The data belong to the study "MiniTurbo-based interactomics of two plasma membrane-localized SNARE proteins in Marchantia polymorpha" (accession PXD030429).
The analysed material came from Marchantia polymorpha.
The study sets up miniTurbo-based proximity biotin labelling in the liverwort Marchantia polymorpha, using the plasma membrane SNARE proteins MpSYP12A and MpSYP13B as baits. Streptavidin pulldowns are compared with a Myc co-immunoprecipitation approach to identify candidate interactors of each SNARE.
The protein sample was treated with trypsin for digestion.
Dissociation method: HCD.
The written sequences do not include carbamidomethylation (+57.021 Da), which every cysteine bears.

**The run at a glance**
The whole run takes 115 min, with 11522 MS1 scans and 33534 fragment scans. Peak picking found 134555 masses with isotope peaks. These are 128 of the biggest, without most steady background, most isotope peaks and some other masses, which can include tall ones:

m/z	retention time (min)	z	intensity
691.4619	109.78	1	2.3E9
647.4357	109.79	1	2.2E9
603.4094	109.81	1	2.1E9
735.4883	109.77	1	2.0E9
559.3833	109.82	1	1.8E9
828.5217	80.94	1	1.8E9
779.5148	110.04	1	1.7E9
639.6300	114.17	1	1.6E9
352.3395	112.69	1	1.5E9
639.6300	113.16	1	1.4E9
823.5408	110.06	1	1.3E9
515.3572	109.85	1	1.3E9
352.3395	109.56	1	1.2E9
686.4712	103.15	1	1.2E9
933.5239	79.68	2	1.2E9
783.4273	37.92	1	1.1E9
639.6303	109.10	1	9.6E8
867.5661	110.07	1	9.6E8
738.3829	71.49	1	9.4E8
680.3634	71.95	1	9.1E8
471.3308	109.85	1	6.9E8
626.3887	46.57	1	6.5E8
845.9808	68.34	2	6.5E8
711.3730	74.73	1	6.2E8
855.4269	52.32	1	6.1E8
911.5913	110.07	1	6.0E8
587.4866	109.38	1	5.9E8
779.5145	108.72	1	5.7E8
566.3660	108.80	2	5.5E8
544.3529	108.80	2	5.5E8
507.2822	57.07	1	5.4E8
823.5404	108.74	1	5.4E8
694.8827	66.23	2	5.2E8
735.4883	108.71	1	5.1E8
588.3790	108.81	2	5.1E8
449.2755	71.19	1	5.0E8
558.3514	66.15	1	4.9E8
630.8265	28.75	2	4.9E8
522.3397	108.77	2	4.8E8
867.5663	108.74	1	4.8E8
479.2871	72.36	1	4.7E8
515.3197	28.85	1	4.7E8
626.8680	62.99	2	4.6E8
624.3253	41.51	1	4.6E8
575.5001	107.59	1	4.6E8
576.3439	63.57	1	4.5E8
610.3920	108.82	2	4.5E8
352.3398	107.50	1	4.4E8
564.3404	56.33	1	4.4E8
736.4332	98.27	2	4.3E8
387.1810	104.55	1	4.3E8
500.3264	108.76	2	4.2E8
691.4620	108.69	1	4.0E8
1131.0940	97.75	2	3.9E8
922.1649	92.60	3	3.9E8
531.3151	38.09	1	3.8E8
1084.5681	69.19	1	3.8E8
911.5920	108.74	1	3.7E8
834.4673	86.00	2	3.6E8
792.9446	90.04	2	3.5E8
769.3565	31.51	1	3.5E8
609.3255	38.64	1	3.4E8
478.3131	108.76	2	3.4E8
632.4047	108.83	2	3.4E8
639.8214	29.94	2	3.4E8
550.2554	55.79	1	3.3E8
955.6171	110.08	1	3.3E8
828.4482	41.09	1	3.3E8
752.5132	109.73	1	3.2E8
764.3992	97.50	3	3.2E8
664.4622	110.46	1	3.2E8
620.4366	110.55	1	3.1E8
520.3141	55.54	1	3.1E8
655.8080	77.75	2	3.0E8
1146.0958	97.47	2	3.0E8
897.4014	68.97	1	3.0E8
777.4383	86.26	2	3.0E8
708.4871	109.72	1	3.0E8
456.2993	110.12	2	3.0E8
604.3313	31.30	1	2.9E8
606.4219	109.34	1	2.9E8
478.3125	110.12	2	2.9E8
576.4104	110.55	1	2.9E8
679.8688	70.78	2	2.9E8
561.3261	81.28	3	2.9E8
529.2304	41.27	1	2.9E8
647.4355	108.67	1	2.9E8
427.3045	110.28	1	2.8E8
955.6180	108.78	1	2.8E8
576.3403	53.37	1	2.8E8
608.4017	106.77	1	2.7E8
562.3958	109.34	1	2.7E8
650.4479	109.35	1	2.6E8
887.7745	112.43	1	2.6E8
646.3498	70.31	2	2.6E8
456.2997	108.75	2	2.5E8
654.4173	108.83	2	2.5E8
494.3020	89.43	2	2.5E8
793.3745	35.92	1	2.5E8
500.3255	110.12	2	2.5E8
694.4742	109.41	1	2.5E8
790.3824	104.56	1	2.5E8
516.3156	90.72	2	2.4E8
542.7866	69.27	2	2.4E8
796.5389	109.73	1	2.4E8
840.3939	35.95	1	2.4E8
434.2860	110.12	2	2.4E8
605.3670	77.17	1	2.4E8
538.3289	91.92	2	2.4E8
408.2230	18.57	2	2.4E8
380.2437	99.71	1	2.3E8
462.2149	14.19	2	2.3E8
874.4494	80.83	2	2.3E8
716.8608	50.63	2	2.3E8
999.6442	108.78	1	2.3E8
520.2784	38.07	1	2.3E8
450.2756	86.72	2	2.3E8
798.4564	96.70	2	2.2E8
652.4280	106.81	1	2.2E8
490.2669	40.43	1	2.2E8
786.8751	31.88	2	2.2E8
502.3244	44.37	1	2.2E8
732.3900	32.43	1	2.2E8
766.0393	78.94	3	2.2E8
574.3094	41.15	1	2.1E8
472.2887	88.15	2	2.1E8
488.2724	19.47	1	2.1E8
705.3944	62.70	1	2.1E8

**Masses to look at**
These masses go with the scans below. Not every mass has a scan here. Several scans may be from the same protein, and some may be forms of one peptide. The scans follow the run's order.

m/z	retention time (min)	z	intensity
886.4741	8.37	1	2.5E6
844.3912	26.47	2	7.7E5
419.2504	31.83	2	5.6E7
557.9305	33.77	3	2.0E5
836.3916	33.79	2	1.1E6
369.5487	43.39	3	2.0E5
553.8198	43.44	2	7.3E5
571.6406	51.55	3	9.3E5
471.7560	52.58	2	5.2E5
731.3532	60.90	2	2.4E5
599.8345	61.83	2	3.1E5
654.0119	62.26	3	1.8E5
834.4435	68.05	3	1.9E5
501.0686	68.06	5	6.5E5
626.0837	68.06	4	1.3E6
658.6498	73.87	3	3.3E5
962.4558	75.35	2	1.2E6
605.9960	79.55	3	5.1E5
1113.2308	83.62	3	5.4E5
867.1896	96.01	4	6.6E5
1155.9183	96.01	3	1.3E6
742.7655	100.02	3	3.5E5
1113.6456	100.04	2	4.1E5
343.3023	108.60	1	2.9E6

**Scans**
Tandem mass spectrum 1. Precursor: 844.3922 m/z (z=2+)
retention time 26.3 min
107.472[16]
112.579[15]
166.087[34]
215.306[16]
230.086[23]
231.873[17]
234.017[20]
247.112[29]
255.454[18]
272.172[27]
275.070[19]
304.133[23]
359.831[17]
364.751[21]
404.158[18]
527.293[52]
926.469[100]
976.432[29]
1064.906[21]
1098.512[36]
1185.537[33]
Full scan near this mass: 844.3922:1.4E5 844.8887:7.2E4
ID: VM[Oxidation]GAQSGDPSSGAPGTPR
Match probability: 90%
From: Exocyst complex component Sec10 (AXG93_1860s1140, A0A176VHB3)
Annotated peaks: 272.17 y(2)+ | 527.29 y(5)+ | 926.47 y(10)+ | 1098.51 y(12)+ | 247.11 b(2)+ | 304.13 b(3)+ | 404.16 internal-M[Oxidation]GAQ

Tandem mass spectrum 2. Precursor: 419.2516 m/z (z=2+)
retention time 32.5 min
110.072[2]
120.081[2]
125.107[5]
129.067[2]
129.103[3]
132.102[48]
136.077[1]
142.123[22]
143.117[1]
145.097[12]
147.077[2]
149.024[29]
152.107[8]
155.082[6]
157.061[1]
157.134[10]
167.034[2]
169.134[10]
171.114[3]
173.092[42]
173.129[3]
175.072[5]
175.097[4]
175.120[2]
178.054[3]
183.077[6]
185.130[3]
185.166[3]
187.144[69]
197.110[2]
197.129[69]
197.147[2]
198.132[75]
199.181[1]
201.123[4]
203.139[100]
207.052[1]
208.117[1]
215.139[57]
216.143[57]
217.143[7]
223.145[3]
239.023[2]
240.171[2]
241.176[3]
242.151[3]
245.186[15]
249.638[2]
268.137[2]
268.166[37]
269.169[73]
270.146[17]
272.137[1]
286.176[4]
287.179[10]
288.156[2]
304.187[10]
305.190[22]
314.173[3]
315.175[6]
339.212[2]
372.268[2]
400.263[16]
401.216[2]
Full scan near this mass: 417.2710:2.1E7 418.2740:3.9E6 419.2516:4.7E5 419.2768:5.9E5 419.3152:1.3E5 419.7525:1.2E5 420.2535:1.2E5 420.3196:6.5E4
ID: unidentified

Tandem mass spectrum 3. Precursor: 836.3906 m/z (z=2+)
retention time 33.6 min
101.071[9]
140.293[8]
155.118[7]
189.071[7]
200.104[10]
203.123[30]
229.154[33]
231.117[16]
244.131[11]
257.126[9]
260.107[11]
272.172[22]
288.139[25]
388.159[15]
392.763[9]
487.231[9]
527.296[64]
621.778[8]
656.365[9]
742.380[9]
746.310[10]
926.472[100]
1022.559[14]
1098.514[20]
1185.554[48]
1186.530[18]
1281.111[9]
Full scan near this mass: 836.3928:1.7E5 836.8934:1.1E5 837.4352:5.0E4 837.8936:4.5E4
Against scan 1, the neutral mass is about 16.00 Da lighter. Shared peaks include that scan's y(2)+, y(5)+, y(10)+ and y(12)+.
ID: VMGAQSGDPSSGAPGTPR
Match probability: 90%
From: Exocyst complex component Sec10 (AXG93_1860s1140, A0A176VHB3)
Annotated peaks: 272.17 y(2)+ | 527.30 y(5)+ | 742.38 y(8)+ | 926.47 y(10)+ | 1098.51 y(12)+ | 1185.55 y(13)+ | 231.12 b(2)+ | 288.14 b(3)+ | 487.23 b(5)+ | 746.31 b(8)+ | 203.12 a(2)+ | 189.07 internal-MG | 200.10 internal-AQ | 257.13 internal-GAQ | 260.11 internal-MGA | 101.07 Imm-Q

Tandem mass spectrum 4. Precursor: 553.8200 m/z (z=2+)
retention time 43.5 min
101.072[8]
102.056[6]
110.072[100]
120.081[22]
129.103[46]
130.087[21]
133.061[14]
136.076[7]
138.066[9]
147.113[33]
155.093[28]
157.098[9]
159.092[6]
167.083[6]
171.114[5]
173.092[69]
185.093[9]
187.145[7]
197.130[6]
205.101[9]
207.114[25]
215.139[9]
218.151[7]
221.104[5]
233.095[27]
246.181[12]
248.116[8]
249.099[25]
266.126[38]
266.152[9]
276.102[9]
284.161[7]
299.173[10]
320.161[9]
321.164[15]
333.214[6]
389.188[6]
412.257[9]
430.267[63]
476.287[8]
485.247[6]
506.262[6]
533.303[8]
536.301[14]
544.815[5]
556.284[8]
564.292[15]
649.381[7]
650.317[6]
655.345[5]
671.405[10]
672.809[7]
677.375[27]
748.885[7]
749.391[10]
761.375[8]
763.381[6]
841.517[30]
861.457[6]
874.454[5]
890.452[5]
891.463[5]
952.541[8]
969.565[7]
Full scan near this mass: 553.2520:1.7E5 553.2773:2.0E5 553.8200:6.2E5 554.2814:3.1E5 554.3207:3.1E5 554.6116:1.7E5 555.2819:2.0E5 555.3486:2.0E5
ID: HQGLGAIPSVK
Match probability: 99%
From: Small ribosomal subunit protein uS3m (RPS3, P26865)
Annotated peaks: 147.11 y(1)+ | 246.18 y(2)+ | 333.21 y(3)+ | 430.27 y(4)+ | 671.41 y(7)+ | 841.52 y(9)+ | 969.57 y(10)+ | 266.13 b(2)+ | 564.29 b(6)+ | 677.38 b(7)+ | 861.46 b(9)+ | 129.10 y(1)-H2O+ | 130.09 y(1)-NH3+ | 412.26 y(4)-H2O+ | 952.54 y(10)-NH3+ | 476.29 y(10)-H2O++ | 248.12 b(2)-H2O+ | 249.10 b(2)-NH3+ | 649.38 a(7)+ | 544.82 prec-H2O++ | 157.10 internal-PS-CO | 167.08 internal-PS-H2O | 171.11 internal-GL | 185.09 internal-PS | 266.15 internal-PSV-H2O | 284.16 internal-PSV | 299.17 internal-QGL | 101.07 Imm-Q | 110.07 Imm-H

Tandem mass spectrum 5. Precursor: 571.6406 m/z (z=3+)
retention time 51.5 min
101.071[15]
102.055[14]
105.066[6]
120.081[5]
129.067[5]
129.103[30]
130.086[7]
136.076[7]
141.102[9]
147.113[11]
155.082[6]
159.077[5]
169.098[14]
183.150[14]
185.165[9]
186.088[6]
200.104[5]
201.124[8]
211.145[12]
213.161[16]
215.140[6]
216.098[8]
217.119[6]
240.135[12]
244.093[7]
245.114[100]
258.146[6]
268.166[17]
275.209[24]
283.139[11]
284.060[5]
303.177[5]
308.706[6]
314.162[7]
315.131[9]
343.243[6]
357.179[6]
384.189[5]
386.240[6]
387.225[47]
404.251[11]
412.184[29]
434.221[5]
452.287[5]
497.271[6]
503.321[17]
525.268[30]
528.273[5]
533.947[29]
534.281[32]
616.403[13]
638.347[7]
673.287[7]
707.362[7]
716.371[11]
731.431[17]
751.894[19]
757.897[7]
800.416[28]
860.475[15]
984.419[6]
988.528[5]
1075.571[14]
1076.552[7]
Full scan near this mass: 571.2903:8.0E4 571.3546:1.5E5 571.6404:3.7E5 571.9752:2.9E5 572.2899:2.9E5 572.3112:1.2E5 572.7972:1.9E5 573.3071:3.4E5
ID: IPANEISQEDLVEKK
Match probability: 99%
From: Uncharacterized protein (AXG93_1712s1140, A0A176W166)
Annotated peaks: 147.11 y(1)+ | 275.21 y(2)+ | 404.25 y(3)+ | 503.32 y(4)+ | 616.40 y(5)+ | 308.71 y(5)++ | 731.43 y(6)+ | 860.48 y(7)+ | 988.53 y(8)+ | 1075.57 y(9)+ | 716.37 y(12)++ | 751.89 y(13)++ | 800.42 y(14)++ | 533.95 y(14)+++ | 211.15 b(2)+ | 525.27 b(5)+ | 638.35 b(6)+ | 129.10 y(1)-H2O+ | 130.09 y(1)-NH3+ | 386.24 y(3)-H2O+ | 387.23 y(3)-NH3+ | 183.15 a(2)+ | 497.27 a(5)+ | 283.14 internal-PAN | 315.13 internal-ANE | 357.18 internal-NEI | 412.18 internal-PANE | 101.07 Imm-Q | 102.06 Imm-E | 534.28 y(14)+++ iso1

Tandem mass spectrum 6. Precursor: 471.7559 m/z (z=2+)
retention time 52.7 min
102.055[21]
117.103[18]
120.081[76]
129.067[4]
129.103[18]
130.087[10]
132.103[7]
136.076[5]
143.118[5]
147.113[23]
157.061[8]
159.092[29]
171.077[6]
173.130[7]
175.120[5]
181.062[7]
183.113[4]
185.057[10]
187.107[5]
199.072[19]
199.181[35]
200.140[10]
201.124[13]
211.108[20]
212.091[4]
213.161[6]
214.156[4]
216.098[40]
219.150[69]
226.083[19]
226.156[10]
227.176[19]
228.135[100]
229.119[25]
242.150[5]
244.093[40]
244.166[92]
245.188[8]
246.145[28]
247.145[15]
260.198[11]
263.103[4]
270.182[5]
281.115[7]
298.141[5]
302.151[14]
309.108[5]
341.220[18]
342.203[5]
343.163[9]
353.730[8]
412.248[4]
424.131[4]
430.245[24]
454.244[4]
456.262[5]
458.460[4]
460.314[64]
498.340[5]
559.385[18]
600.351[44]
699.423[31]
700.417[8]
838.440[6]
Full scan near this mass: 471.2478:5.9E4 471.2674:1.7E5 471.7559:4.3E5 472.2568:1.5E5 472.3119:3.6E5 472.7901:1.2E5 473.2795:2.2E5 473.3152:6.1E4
ID: NEVGIWPK
Match probability: 75%
From: Small ribosomal subunit protein uS3m (RPS3, P26865), if the peptide is right
Annotated peaks: 147.11 y(1)+ | 244.17 y(2)+ | 430.25 y(3)+ | 600.35 y(5)+ | 699.42 y(6)+ | 244.09 b(2)+ | 343.16 b(3)+ | 129.10 y(1)-H2O+ | 130.09 y(1)-NH3+ | 226.16 y(2)-H2O+ | 226.08 b(2)-H2O+ | 216.10 a(2)+ | 270.18 internal-VGI | 454.24 internal-GIWP | 456.26 internal-VGIW | 102.06 Imm-E | 159.09 Imm-W

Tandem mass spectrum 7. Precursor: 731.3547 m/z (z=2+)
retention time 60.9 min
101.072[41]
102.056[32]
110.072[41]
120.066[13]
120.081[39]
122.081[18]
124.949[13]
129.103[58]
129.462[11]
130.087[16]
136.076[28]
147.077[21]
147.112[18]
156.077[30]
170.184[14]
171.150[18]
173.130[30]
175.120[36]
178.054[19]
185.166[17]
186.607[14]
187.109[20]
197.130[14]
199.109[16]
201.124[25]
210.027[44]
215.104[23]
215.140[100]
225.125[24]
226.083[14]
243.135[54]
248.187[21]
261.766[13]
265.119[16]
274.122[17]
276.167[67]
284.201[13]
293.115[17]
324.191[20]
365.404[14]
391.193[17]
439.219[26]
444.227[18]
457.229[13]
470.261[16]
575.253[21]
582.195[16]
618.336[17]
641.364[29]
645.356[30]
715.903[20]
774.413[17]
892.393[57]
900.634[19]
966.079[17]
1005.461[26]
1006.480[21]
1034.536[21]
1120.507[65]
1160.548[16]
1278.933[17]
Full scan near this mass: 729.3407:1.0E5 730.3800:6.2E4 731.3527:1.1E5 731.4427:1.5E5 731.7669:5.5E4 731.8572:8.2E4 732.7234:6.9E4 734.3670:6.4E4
ID: ELVDLCNQVDTR
Match probability: 99%
From: Exocyst complex component Sec10 (AXG93_1860s1140, A0A176VHB3)
Annotated peaks: 175.12 y(1)+ | 276.17 y(2)+ | 391.19 y(3)+ | 892.39 y(7)+ | 1120.51 y(9)+ | 243.14 b(2)+ | 457.23 b(4)+ | 225.13 b(2)-H2O+ | 324.19 b(3)-H2O+ | 439.22 b(4)-H2O+ | 102.06 a(1)+ | 215.14 a(2)+ | 101.07 Imm-Q

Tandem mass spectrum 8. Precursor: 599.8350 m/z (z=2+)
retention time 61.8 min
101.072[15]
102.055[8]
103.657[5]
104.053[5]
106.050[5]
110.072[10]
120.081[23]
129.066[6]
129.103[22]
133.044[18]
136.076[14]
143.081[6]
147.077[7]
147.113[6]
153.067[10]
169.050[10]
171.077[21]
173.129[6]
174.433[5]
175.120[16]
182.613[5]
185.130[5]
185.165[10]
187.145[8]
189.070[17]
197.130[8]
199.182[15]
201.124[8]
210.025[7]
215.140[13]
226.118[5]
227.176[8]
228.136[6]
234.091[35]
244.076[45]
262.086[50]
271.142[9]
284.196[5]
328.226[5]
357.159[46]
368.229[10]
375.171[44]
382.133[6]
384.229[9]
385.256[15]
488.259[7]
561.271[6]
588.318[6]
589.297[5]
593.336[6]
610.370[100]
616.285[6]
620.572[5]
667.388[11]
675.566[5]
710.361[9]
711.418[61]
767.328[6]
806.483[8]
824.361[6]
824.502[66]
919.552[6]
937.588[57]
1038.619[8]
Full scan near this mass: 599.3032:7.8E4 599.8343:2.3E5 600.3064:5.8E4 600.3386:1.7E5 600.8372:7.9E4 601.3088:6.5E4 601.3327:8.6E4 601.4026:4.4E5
ID: CTLLTPQPLR
Match probability: 99%
From: Exocyst complex component Sec10 (AXG93_1860s1140, A0A176VHB3)
Annotated peaks: 175.12 y(1)+ | 385.26 y(3)+ | 610.37 y(5)+ | 711.42 y(6)+ | 824.50 y(7)+ | 937.59 y(8)+ | 262.09 b(2)+ | 375.17 b(3)+ | 488.26 b(4)+ | 368.23 y(3)-NH3+ | 244.08 b(2)-H2O+ | 357.16 b(3)-H2O+ | 133.04 a(1)+ | 234.09 a(2)+ | 187.15 internal-TL-CO | 197.13 internal-TL-H2O | 199.18 internal-LL-CO | 215.14 internal-TL | 226.12 internal-PQ | 227.18 internal-LL | 328.23 internal-TLL | 101.07 Imm-Q

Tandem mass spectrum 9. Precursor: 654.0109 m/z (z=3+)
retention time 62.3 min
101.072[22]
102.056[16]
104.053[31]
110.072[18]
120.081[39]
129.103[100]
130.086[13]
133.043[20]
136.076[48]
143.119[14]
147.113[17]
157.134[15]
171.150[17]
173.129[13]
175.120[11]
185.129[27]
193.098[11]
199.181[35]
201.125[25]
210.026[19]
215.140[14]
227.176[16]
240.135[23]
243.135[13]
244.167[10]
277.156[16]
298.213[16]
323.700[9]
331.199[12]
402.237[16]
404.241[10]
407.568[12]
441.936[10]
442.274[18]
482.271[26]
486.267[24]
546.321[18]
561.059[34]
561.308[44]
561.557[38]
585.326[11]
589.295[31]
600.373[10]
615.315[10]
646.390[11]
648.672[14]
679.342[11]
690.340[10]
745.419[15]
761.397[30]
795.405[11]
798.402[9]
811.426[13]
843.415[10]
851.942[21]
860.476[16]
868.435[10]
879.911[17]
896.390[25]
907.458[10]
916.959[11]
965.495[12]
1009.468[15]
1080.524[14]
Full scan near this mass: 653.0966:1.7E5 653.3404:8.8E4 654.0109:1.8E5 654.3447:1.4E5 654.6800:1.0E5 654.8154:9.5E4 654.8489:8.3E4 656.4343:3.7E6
ID: KELVDLCNQVDTRLEK
Match probability: 90%
From: Exocyst complex component Sec10 (AXG93_1860s1140, A0A176VHB3)
Annotated peaks: 147.11 y(1)+ | 646.39 y(5)+ | 323.70 y(5)++ | 860.48 y(7)+ | 795.41 y(13)++ | 851.94 y(14)++ | 585.33 b(5)+ | 907.46 b(15)++ | 129.10 y(1)-H2O+ | 130.09 y(1)-NH3+ | 486.27 y(8)-NH3++ | 679.34 y(11)-H2O++ | 240.14 b(2)-H2O+ | 101.07 Imm-Q | 102.06 Imm-E | 133.04 Imm-C(cam)

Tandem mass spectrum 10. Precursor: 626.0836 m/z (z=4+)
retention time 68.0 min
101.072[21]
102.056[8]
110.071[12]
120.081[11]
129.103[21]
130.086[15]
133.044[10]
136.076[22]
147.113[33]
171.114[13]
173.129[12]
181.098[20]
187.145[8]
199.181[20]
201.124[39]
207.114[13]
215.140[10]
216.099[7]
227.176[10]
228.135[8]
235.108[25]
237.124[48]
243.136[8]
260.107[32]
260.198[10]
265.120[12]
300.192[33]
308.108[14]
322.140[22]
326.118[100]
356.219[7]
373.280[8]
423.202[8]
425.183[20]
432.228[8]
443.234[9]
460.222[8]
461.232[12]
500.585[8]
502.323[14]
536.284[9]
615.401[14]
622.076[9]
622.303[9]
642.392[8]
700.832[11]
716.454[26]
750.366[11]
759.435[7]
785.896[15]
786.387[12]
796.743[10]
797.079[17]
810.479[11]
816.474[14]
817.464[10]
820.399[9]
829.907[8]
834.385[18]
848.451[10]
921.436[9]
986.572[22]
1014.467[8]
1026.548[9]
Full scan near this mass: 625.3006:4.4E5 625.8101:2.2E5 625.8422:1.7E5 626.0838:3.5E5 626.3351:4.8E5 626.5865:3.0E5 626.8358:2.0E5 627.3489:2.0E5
ID: IGDHLQAADAHRDVASQTIELIK
Match probability: 99%
From: Exocyst complex component Sec10 (AXG93_1860s1140, A0A176VHB3)
Annotated peaks: 147.11 y(1)+ | 260.20 y(2)+ | 373.28 y(3)+ | 187.15 y(3)++ | 502.32 y(4)+ | 615.40 y(5)+ | 716.45 y(6)+ | 848.45 y(15)++ | 796.74 y(22)+++ | 171.11 b(2)+ | 423.20 b(4)+ | 536.28 b(5)+ | 921.44 b(9)+ | 461.23 b(9)++ | 700.83 b(13)++ | 750.37 b(14)++ | 500.59 b(14)+++ | 785.90 b(15)++ | 129.10 y(1)-H2O+ | 130.09 y(1)-NH3+ | 820.40 b(16)-H2O++ | 356.22 internal-IEL | 101.07 Imm-Q | 102.06 Imm-E | 110.07 Imm-H | 797.08 y(22)+++ iso1

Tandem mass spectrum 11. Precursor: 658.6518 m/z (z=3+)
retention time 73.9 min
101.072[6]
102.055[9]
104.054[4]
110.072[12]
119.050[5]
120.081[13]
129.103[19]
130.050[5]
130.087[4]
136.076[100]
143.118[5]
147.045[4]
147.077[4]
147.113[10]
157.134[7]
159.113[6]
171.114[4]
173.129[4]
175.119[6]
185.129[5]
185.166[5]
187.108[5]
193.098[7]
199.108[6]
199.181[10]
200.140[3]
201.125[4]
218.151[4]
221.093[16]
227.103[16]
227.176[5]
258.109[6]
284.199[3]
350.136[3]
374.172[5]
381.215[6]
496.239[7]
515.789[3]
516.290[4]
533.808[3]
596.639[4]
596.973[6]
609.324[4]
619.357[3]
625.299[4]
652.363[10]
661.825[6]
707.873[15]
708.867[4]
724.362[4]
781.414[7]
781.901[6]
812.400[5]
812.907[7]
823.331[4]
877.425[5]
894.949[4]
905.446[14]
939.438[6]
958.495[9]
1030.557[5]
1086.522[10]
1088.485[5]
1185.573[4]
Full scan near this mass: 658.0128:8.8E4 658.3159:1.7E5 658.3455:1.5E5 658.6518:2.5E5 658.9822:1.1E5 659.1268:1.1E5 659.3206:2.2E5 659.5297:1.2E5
ID: YGETSLHVFSDQIDYAK isolated at M+1
Match probability: 99%
From: Small ribosomal subunit protein uS3m (RPS3, P26865)
Annotated peaks: 147.11 y(1)+ | 218.15 y(2)+ | 381.22 y(3)+ | 496.24 y(4)+ | 609.32 y(5)+ | 939.44 y(8)+ | 1086.52 y(9)+ | 1185.57 y(10)+ | 661.83 y(11)++ | 812.40 y(14)++ | 905.45 y(16)++ | 221.09 b(2)+ | 350.14 b(3)+ | 129.10 y(1)-H2O+ | 130.09 y(1)-NH3+ | 200.14 y(2)-H2O+ | 201.13 y(2)-NH3+ | 193.10 a(2)+ | 101.07 Imm-Q | 102.06 Imm-E | 110.07 Imm-H | 120.08 Imm-F | 136.08 Imm-Y | 812.91 y(14)++ iso1

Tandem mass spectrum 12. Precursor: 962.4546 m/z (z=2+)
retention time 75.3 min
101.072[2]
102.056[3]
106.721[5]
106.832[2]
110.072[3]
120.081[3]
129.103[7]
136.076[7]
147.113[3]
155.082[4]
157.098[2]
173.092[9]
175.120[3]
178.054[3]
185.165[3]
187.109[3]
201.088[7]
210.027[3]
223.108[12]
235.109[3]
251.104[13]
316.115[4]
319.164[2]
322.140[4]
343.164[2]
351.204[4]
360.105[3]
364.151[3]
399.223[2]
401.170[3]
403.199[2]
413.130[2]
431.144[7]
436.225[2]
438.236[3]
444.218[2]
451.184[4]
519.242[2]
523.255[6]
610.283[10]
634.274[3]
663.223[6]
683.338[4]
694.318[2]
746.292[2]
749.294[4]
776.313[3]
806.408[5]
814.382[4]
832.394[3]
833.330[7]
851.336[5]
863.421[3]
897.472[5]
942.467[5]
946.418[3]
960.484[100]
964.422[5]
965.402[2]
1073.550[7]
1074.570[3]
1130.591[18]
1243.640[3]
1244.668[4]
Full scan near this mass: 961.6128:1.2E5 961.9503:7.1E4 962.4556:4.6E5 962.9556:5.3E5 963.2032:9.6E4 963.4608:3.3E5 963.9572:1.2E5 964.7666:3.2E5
ID: SYAEDDLGLPGPVSSSAMK
Match probability: 99%
From: Exocyst complex component Sec10 (AXG93_1860s1140, A0A176VHB3)
Annotated peaks: 147.11 y(1)+ | 436.23 y(4)+ | 523.26 y(5)+ | 610.28 y(6)+ | 806.41 y(8)+ | 863.42 y(9)+ | 960.48 y(10)+ | 1130.59 y(12)+ | 251.10 b(2)+ | 322.14 b(3)+ | 451.18 b(4)+ | 851.34 b(8)+ | 964.42 b(9)+ | 129.10 y(1)-H2O+ | 942.47 y(10)-H2O+ | 663.22 b(6)-H2O+ | 776.31 b(7)-H2O+ | 833.33 b(8)-H2O+ | 946.42 b(9)-H2O+ | 223.11 a(2)+ | 155.08 internal-PG | 173.09 internal-AE-CO | 187.11 internal-VS | 201.09 internal-AE | 235.11 internal-YA | 316.12 internal-AED | 351.20 internal-PGPV | 360.11 internal-EDD | 364.15 internal-YAE | 399.22 internal-DLGL | 401.17 internal-DDLG | 431.14 internal-AEDD | 438.24 internal-PGPVS | 102.06 Imm-E | 136.08 Imm-Y

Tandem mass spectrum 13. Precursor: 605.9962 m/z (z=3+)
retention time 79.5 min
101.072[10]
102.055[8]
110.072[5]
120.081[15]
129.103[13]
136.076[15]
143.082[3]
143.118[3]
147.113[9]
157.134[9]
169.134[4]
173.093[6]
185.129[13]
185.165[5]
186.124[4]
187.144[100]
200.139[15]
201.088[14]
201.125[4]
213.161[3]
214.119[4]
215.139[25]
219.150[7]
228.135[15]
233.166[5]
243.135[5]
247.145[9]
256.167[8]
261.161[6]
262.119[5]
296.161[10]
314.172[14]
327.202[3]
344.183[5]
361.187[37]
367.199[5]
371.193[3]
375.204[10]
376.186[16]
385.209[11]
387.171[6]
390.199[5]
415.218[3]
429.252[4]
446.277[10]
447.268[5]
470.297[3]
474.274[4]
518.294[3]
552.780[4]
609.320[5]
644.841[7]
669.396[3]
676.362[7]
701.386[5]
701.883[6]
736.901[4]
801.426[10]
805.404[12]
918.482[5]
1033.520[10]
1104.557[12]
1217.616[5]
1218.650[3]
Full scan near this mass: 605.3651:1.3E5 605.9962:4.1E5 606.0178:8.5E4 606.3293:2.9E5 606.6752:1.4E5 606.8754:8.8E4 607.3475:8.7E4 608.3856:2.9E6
ID: TIEALALADIEASKNEK
Match probability: 99%
From: Cysteine protease (AXG93_2423s1350, A0A176VRQ9)
Annotated peaks: 147.11 y(1)+ | 390.20 y(3)+ | 518.29 y(4)+ | 676.36 y(6)+ | 805.40 y(7)+ | 918.48 y(8)+ | 1033.52 y(9)+ | 1104.56 y(10)+ | 552.78 y(10)++ | 609.32 y(11)++ | 644.84 y(12)++ | 701.39 y(13)++ | 736.90 y(14)++ | 801.43 y(15)++ | 215.14 b(2)+ | 344.18 b(3)+ | 415.22 b(4)+ | 129.10 y(1)-H2O+ | 187.14 a(2)+ | 256.17 internal-ALA | 296.16 internal-IEA-H2O | 314.17 internal-IEA | 371.19 internal-ALAD | 385.21 internal-EALA | 102.06 Imm-E | 701.88 y(13)++ iso1

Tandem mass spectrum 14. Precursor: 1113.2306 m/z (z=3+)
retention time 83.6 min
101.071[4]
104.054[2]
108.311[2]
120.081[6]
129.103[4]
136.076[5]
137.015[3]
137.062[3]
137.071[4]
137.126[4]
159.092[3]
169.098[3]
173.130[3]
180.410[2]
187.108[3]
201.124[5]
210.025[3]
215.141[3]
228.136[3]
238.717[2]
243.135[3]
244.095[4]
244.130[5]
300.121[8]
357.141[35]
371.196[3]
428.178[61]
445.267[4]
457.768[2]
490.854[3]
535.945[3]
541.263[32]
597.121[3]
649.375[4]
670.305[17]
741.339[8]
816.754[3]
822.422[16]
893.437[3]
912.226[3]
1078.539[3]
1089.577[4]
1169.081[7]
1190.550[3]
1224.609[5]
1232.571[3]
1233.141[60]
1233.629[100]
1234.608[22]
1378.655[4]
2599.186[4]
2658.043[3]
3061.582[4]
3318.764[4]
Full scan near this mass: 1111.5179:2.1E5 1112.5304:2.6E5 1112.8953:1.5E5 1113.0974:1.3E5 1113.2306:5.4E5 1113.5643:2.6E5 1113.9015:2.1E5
ID: no reliable match

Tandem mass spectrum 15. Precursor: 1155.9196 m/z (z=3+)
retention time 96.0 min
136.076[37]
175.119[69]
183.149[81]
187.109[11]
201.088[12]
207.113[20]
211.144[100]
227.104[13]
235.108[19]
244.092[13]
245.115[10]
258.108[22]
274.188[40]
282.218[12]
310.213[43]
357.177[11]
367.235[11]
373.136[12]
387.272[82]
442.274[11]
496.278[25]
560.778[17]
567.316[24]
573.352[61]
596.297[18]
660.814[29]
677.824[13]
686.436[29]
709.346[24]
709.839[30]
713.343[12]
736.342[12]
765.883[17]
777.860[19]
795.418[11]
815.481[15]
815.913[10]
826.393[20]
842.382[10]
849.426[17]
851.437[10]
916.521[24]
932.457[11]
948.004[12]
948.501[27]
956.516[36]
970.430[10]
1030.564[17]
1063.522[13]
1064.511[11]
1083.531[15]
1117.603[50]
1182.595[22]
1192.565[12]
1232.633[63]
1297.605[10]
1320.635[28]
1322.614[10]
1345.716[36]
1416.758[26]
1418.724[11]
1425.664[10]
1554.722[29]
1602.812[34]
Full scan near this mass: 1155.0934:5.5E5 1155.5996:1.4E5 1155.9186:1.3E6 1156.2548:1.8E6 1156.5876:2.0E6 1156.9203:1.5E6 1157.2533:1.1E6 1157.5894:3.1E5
ID: YAPPEHFQLVDGAEPLVGEALDSNTELWLVR
Match probability: 99%
From: Uncharacterized protein (AXG93_1712s1140, A0A176W166)
Annotated peaks: 175.12 y(1)+ | 274.19 y(2)+ | 387.27 y(3)+ | 573.35 y(4)+ | 686.44 y(5)+ | 815.48 y(6)+ | 916.52 y(7)+ | 1030.56 y(8)+ | 1117.60 y(9)+ | 1232.63 y(10)+ | 1345.72 y(11)+ | 1416.76 y(12)+ | 1602.81 y(14)+ | 851.44 y(15)++ | 956.52 y(17)++ | 235.11 b(2)+ | 842.38 b(7)+ | 970.43 b(8)+ | 1083.53 b(9)+ | 1182.60 b(10)+ | 1297.61 b(11)+ | 677.82 b(12)++ | 1425.66 b(13)+ | 713.34 b(13)++ | 1554.72 b(14)+ | 777.86 b(14)++ | 826.39 b(15)++ | 932.46 b(17)++ | 948.00 y(17)-NH3++ | 207.11 a(2)+ | 183.15 internal-PL-CO | 201.09 internal-AE | 211.14 internal-PL | 227.10 internal-PE | 244.09 internal-DGA | 258.11 internal-GAE | 310.21 internal-PLV | 357.18 internal-VGEA | 367.24 internal-PLVG | 373.14 internal-DGAE | 496.28 internal-PLVGE | 567.32 internal-PLVGEA | 736.34 internal-PPEHFQ | 136.08 Imm-Y

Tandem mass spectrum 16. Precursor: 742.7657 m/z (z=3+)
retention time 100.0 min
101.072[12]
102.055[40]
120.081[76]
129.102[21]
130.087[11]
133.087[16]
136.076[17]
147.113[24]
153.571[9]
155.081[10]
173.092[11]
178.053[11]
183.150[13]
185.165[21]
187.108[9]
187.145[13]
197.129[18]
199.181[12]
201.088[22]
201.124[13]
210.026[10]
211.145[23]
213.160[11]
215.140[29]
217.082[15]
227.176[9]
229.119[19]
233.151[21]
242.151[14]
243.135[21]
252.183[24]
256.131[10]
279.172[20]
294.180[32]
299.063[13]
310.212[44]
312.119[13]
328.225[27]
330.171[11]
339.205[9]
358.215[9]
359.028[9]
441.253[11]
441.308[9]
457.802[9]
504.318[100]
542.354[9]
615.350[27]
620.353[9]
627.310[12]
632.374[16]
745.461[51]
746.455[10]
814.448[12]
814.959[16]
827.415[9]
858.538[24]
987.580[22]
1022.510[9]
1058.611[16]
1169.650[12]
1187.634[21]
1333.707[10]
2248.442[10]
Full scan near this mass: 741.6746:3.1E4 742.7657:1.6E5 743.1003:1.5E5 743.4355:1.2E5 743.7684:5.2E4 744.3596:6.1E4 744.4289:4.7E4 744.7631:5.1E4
ID: LTLLTGPPFVEAELLQPLFK
Match probability: 99%
From: Exocyst complex component Sec10 (AXG93_1860s1140, A0A176VHB3)
Annotated peaks: 147.11 y(1)+ | 294.18 y(2)+ | 504.32 y(4)+ | 632.37 y(5)+ | 745.46 y(6)+ | 858.54 y(7)+ | 987.58 y(8)+ | 1058.61 y(9)+ | 814.45 y(14)++ | 215.14 b(2)+ | 328.23 b(3)+ | 441.31 b(4)+ | 542.35 b(5)+ | 129.10 y(1)-H2O+ | 130.09 y(1)-NH3+ | 615.35 y(5)-NH3+ | 1169.65 y(10)-H2O+ | 197.13 b(2)-H2O+ | 310.21 b(3)-H2O+ | 187.15 a(2)+ | 155.08 internal-GP | 173.09 internal-EA-CO | 183.15 internal-PL-CO | 199.18 internal-LL-CO | 201.09 internal-EA | 201.12 internal-VE-CO | 211.15 internal-PL | 227.18 internal-LL | 229.12 internal-VE | 242.15 internal-LQ | 243.14 internal-EL | 101.07 Imm-Q | 102.06 Imm-E | 120.08 Imm-F

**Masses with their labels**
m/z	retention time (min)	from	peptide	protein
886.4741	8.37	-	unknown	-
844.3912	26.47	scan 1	VM[Oxidation]GAQSGDPSSGAPGTPR	Exocyst complex component Sec10 (A0A176VHB3)
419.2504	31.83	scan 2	unknown	-
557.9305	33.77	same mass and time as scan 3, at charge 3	VMGAQSGDPSSGAPGTPR	Exocyst complex component Sec10 (A0A176VHB3)
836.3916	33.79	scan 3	VMGAQSGDPSSGAPGTPR	Exocyst complex component Sec10 (A0A176VHB3)
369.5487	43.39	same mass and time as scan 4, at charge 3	HQGLGAIPSVK	RPS3
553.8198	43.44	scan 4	HQGLGAIPSVK	RPS3
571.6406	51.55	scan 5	IPANEISQEDLVEKK	Uncharacterized protein (A0A176W166)
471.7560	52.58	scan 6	NEVGIWPK (uncertain)	RPS3, if the peptide is right
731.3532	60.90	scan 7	ELVDLCNQVDTR	Exocyst complex component Sec10 (A0A176VHB3)
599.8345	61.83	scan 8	CTLLTPQPLR	Exocyst complex component Sec10 (A0A176VHB3)
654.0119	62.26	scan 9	KELVDLCNQVDTRLEK	Exocyst complex component Sec10 (A0A176VHB3)
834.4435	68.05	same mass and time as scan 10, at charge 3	IGDHLQAADAHRDVASQTIELIK	Exocyst complex component Sec10 (A0A176VHB3)
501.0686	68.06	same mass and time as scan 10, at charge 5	IGDHLQAADAHRDVASQTIELIK	Exocyst complex component Sec10 (A0A176VHB3)
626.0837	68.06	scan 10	IGDHLQAADAHRDVASQTIELIK	Exocyst complex component Sec10 (A0A176VHB3)
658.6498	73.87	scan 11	YGETSLHVFSDQIDYAK isolated at M+1	RPS3
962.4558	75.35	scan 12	SYAEDDLGLPGPVSSSAMK	Exocyst complex component Sec10 (A0A176VHB3)
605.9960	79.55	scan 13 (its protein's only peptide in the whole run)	TIEALALADIEASKNEK	Cysteine protease (A0A176VRQ9) (rests on one peptide)
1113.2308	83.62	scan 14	unknown	-
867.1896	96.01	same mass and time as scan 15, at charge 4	YAPPEHFQLVDGAEPLVGEALDSNTELWLVR	Uncharacterized protein (A0A176W166)
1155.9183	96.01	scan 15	YAPPEHFQLVDGAEPLVGEALDSNTELWLVR	Uncharacterized protein (A0A176W166)
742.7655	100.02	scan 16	LTLLTGPPFVEAELLQPLFK	Exocyst complex component Sec10 (A0A176VHB3)
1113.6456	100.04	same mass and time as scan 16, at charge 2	LTLLTGPPFVEAELLQPLFK	Exocyst complex component Sec10 (A0A176VHB3)
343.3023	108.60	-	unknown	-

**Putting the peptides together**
- Scans 1, 3, 7, 8, 9, 10, 12 and 16: 7 peptides of Exocyst complex component Sec10 (AXG93_1860s1140, A0A176VHB3). These scans cover residues 169-188, 192-207, 254-276, 313-331, 556-573 and 609-618 of its 963 residues.
- Scans 4 and 11: 2 peptides of Small ribosomal subunit protein uS3m (RPS3, P26865). These scans cover residues 84-94 and 377-393 of its 430 residues. Scan 6 may belong here too.
- Scans 5 and 15: 2 peptides of Uncharacterized protein (AXG93_1712s1140, A0A176W166). These scans cover residues 36-81 of its 191 residues.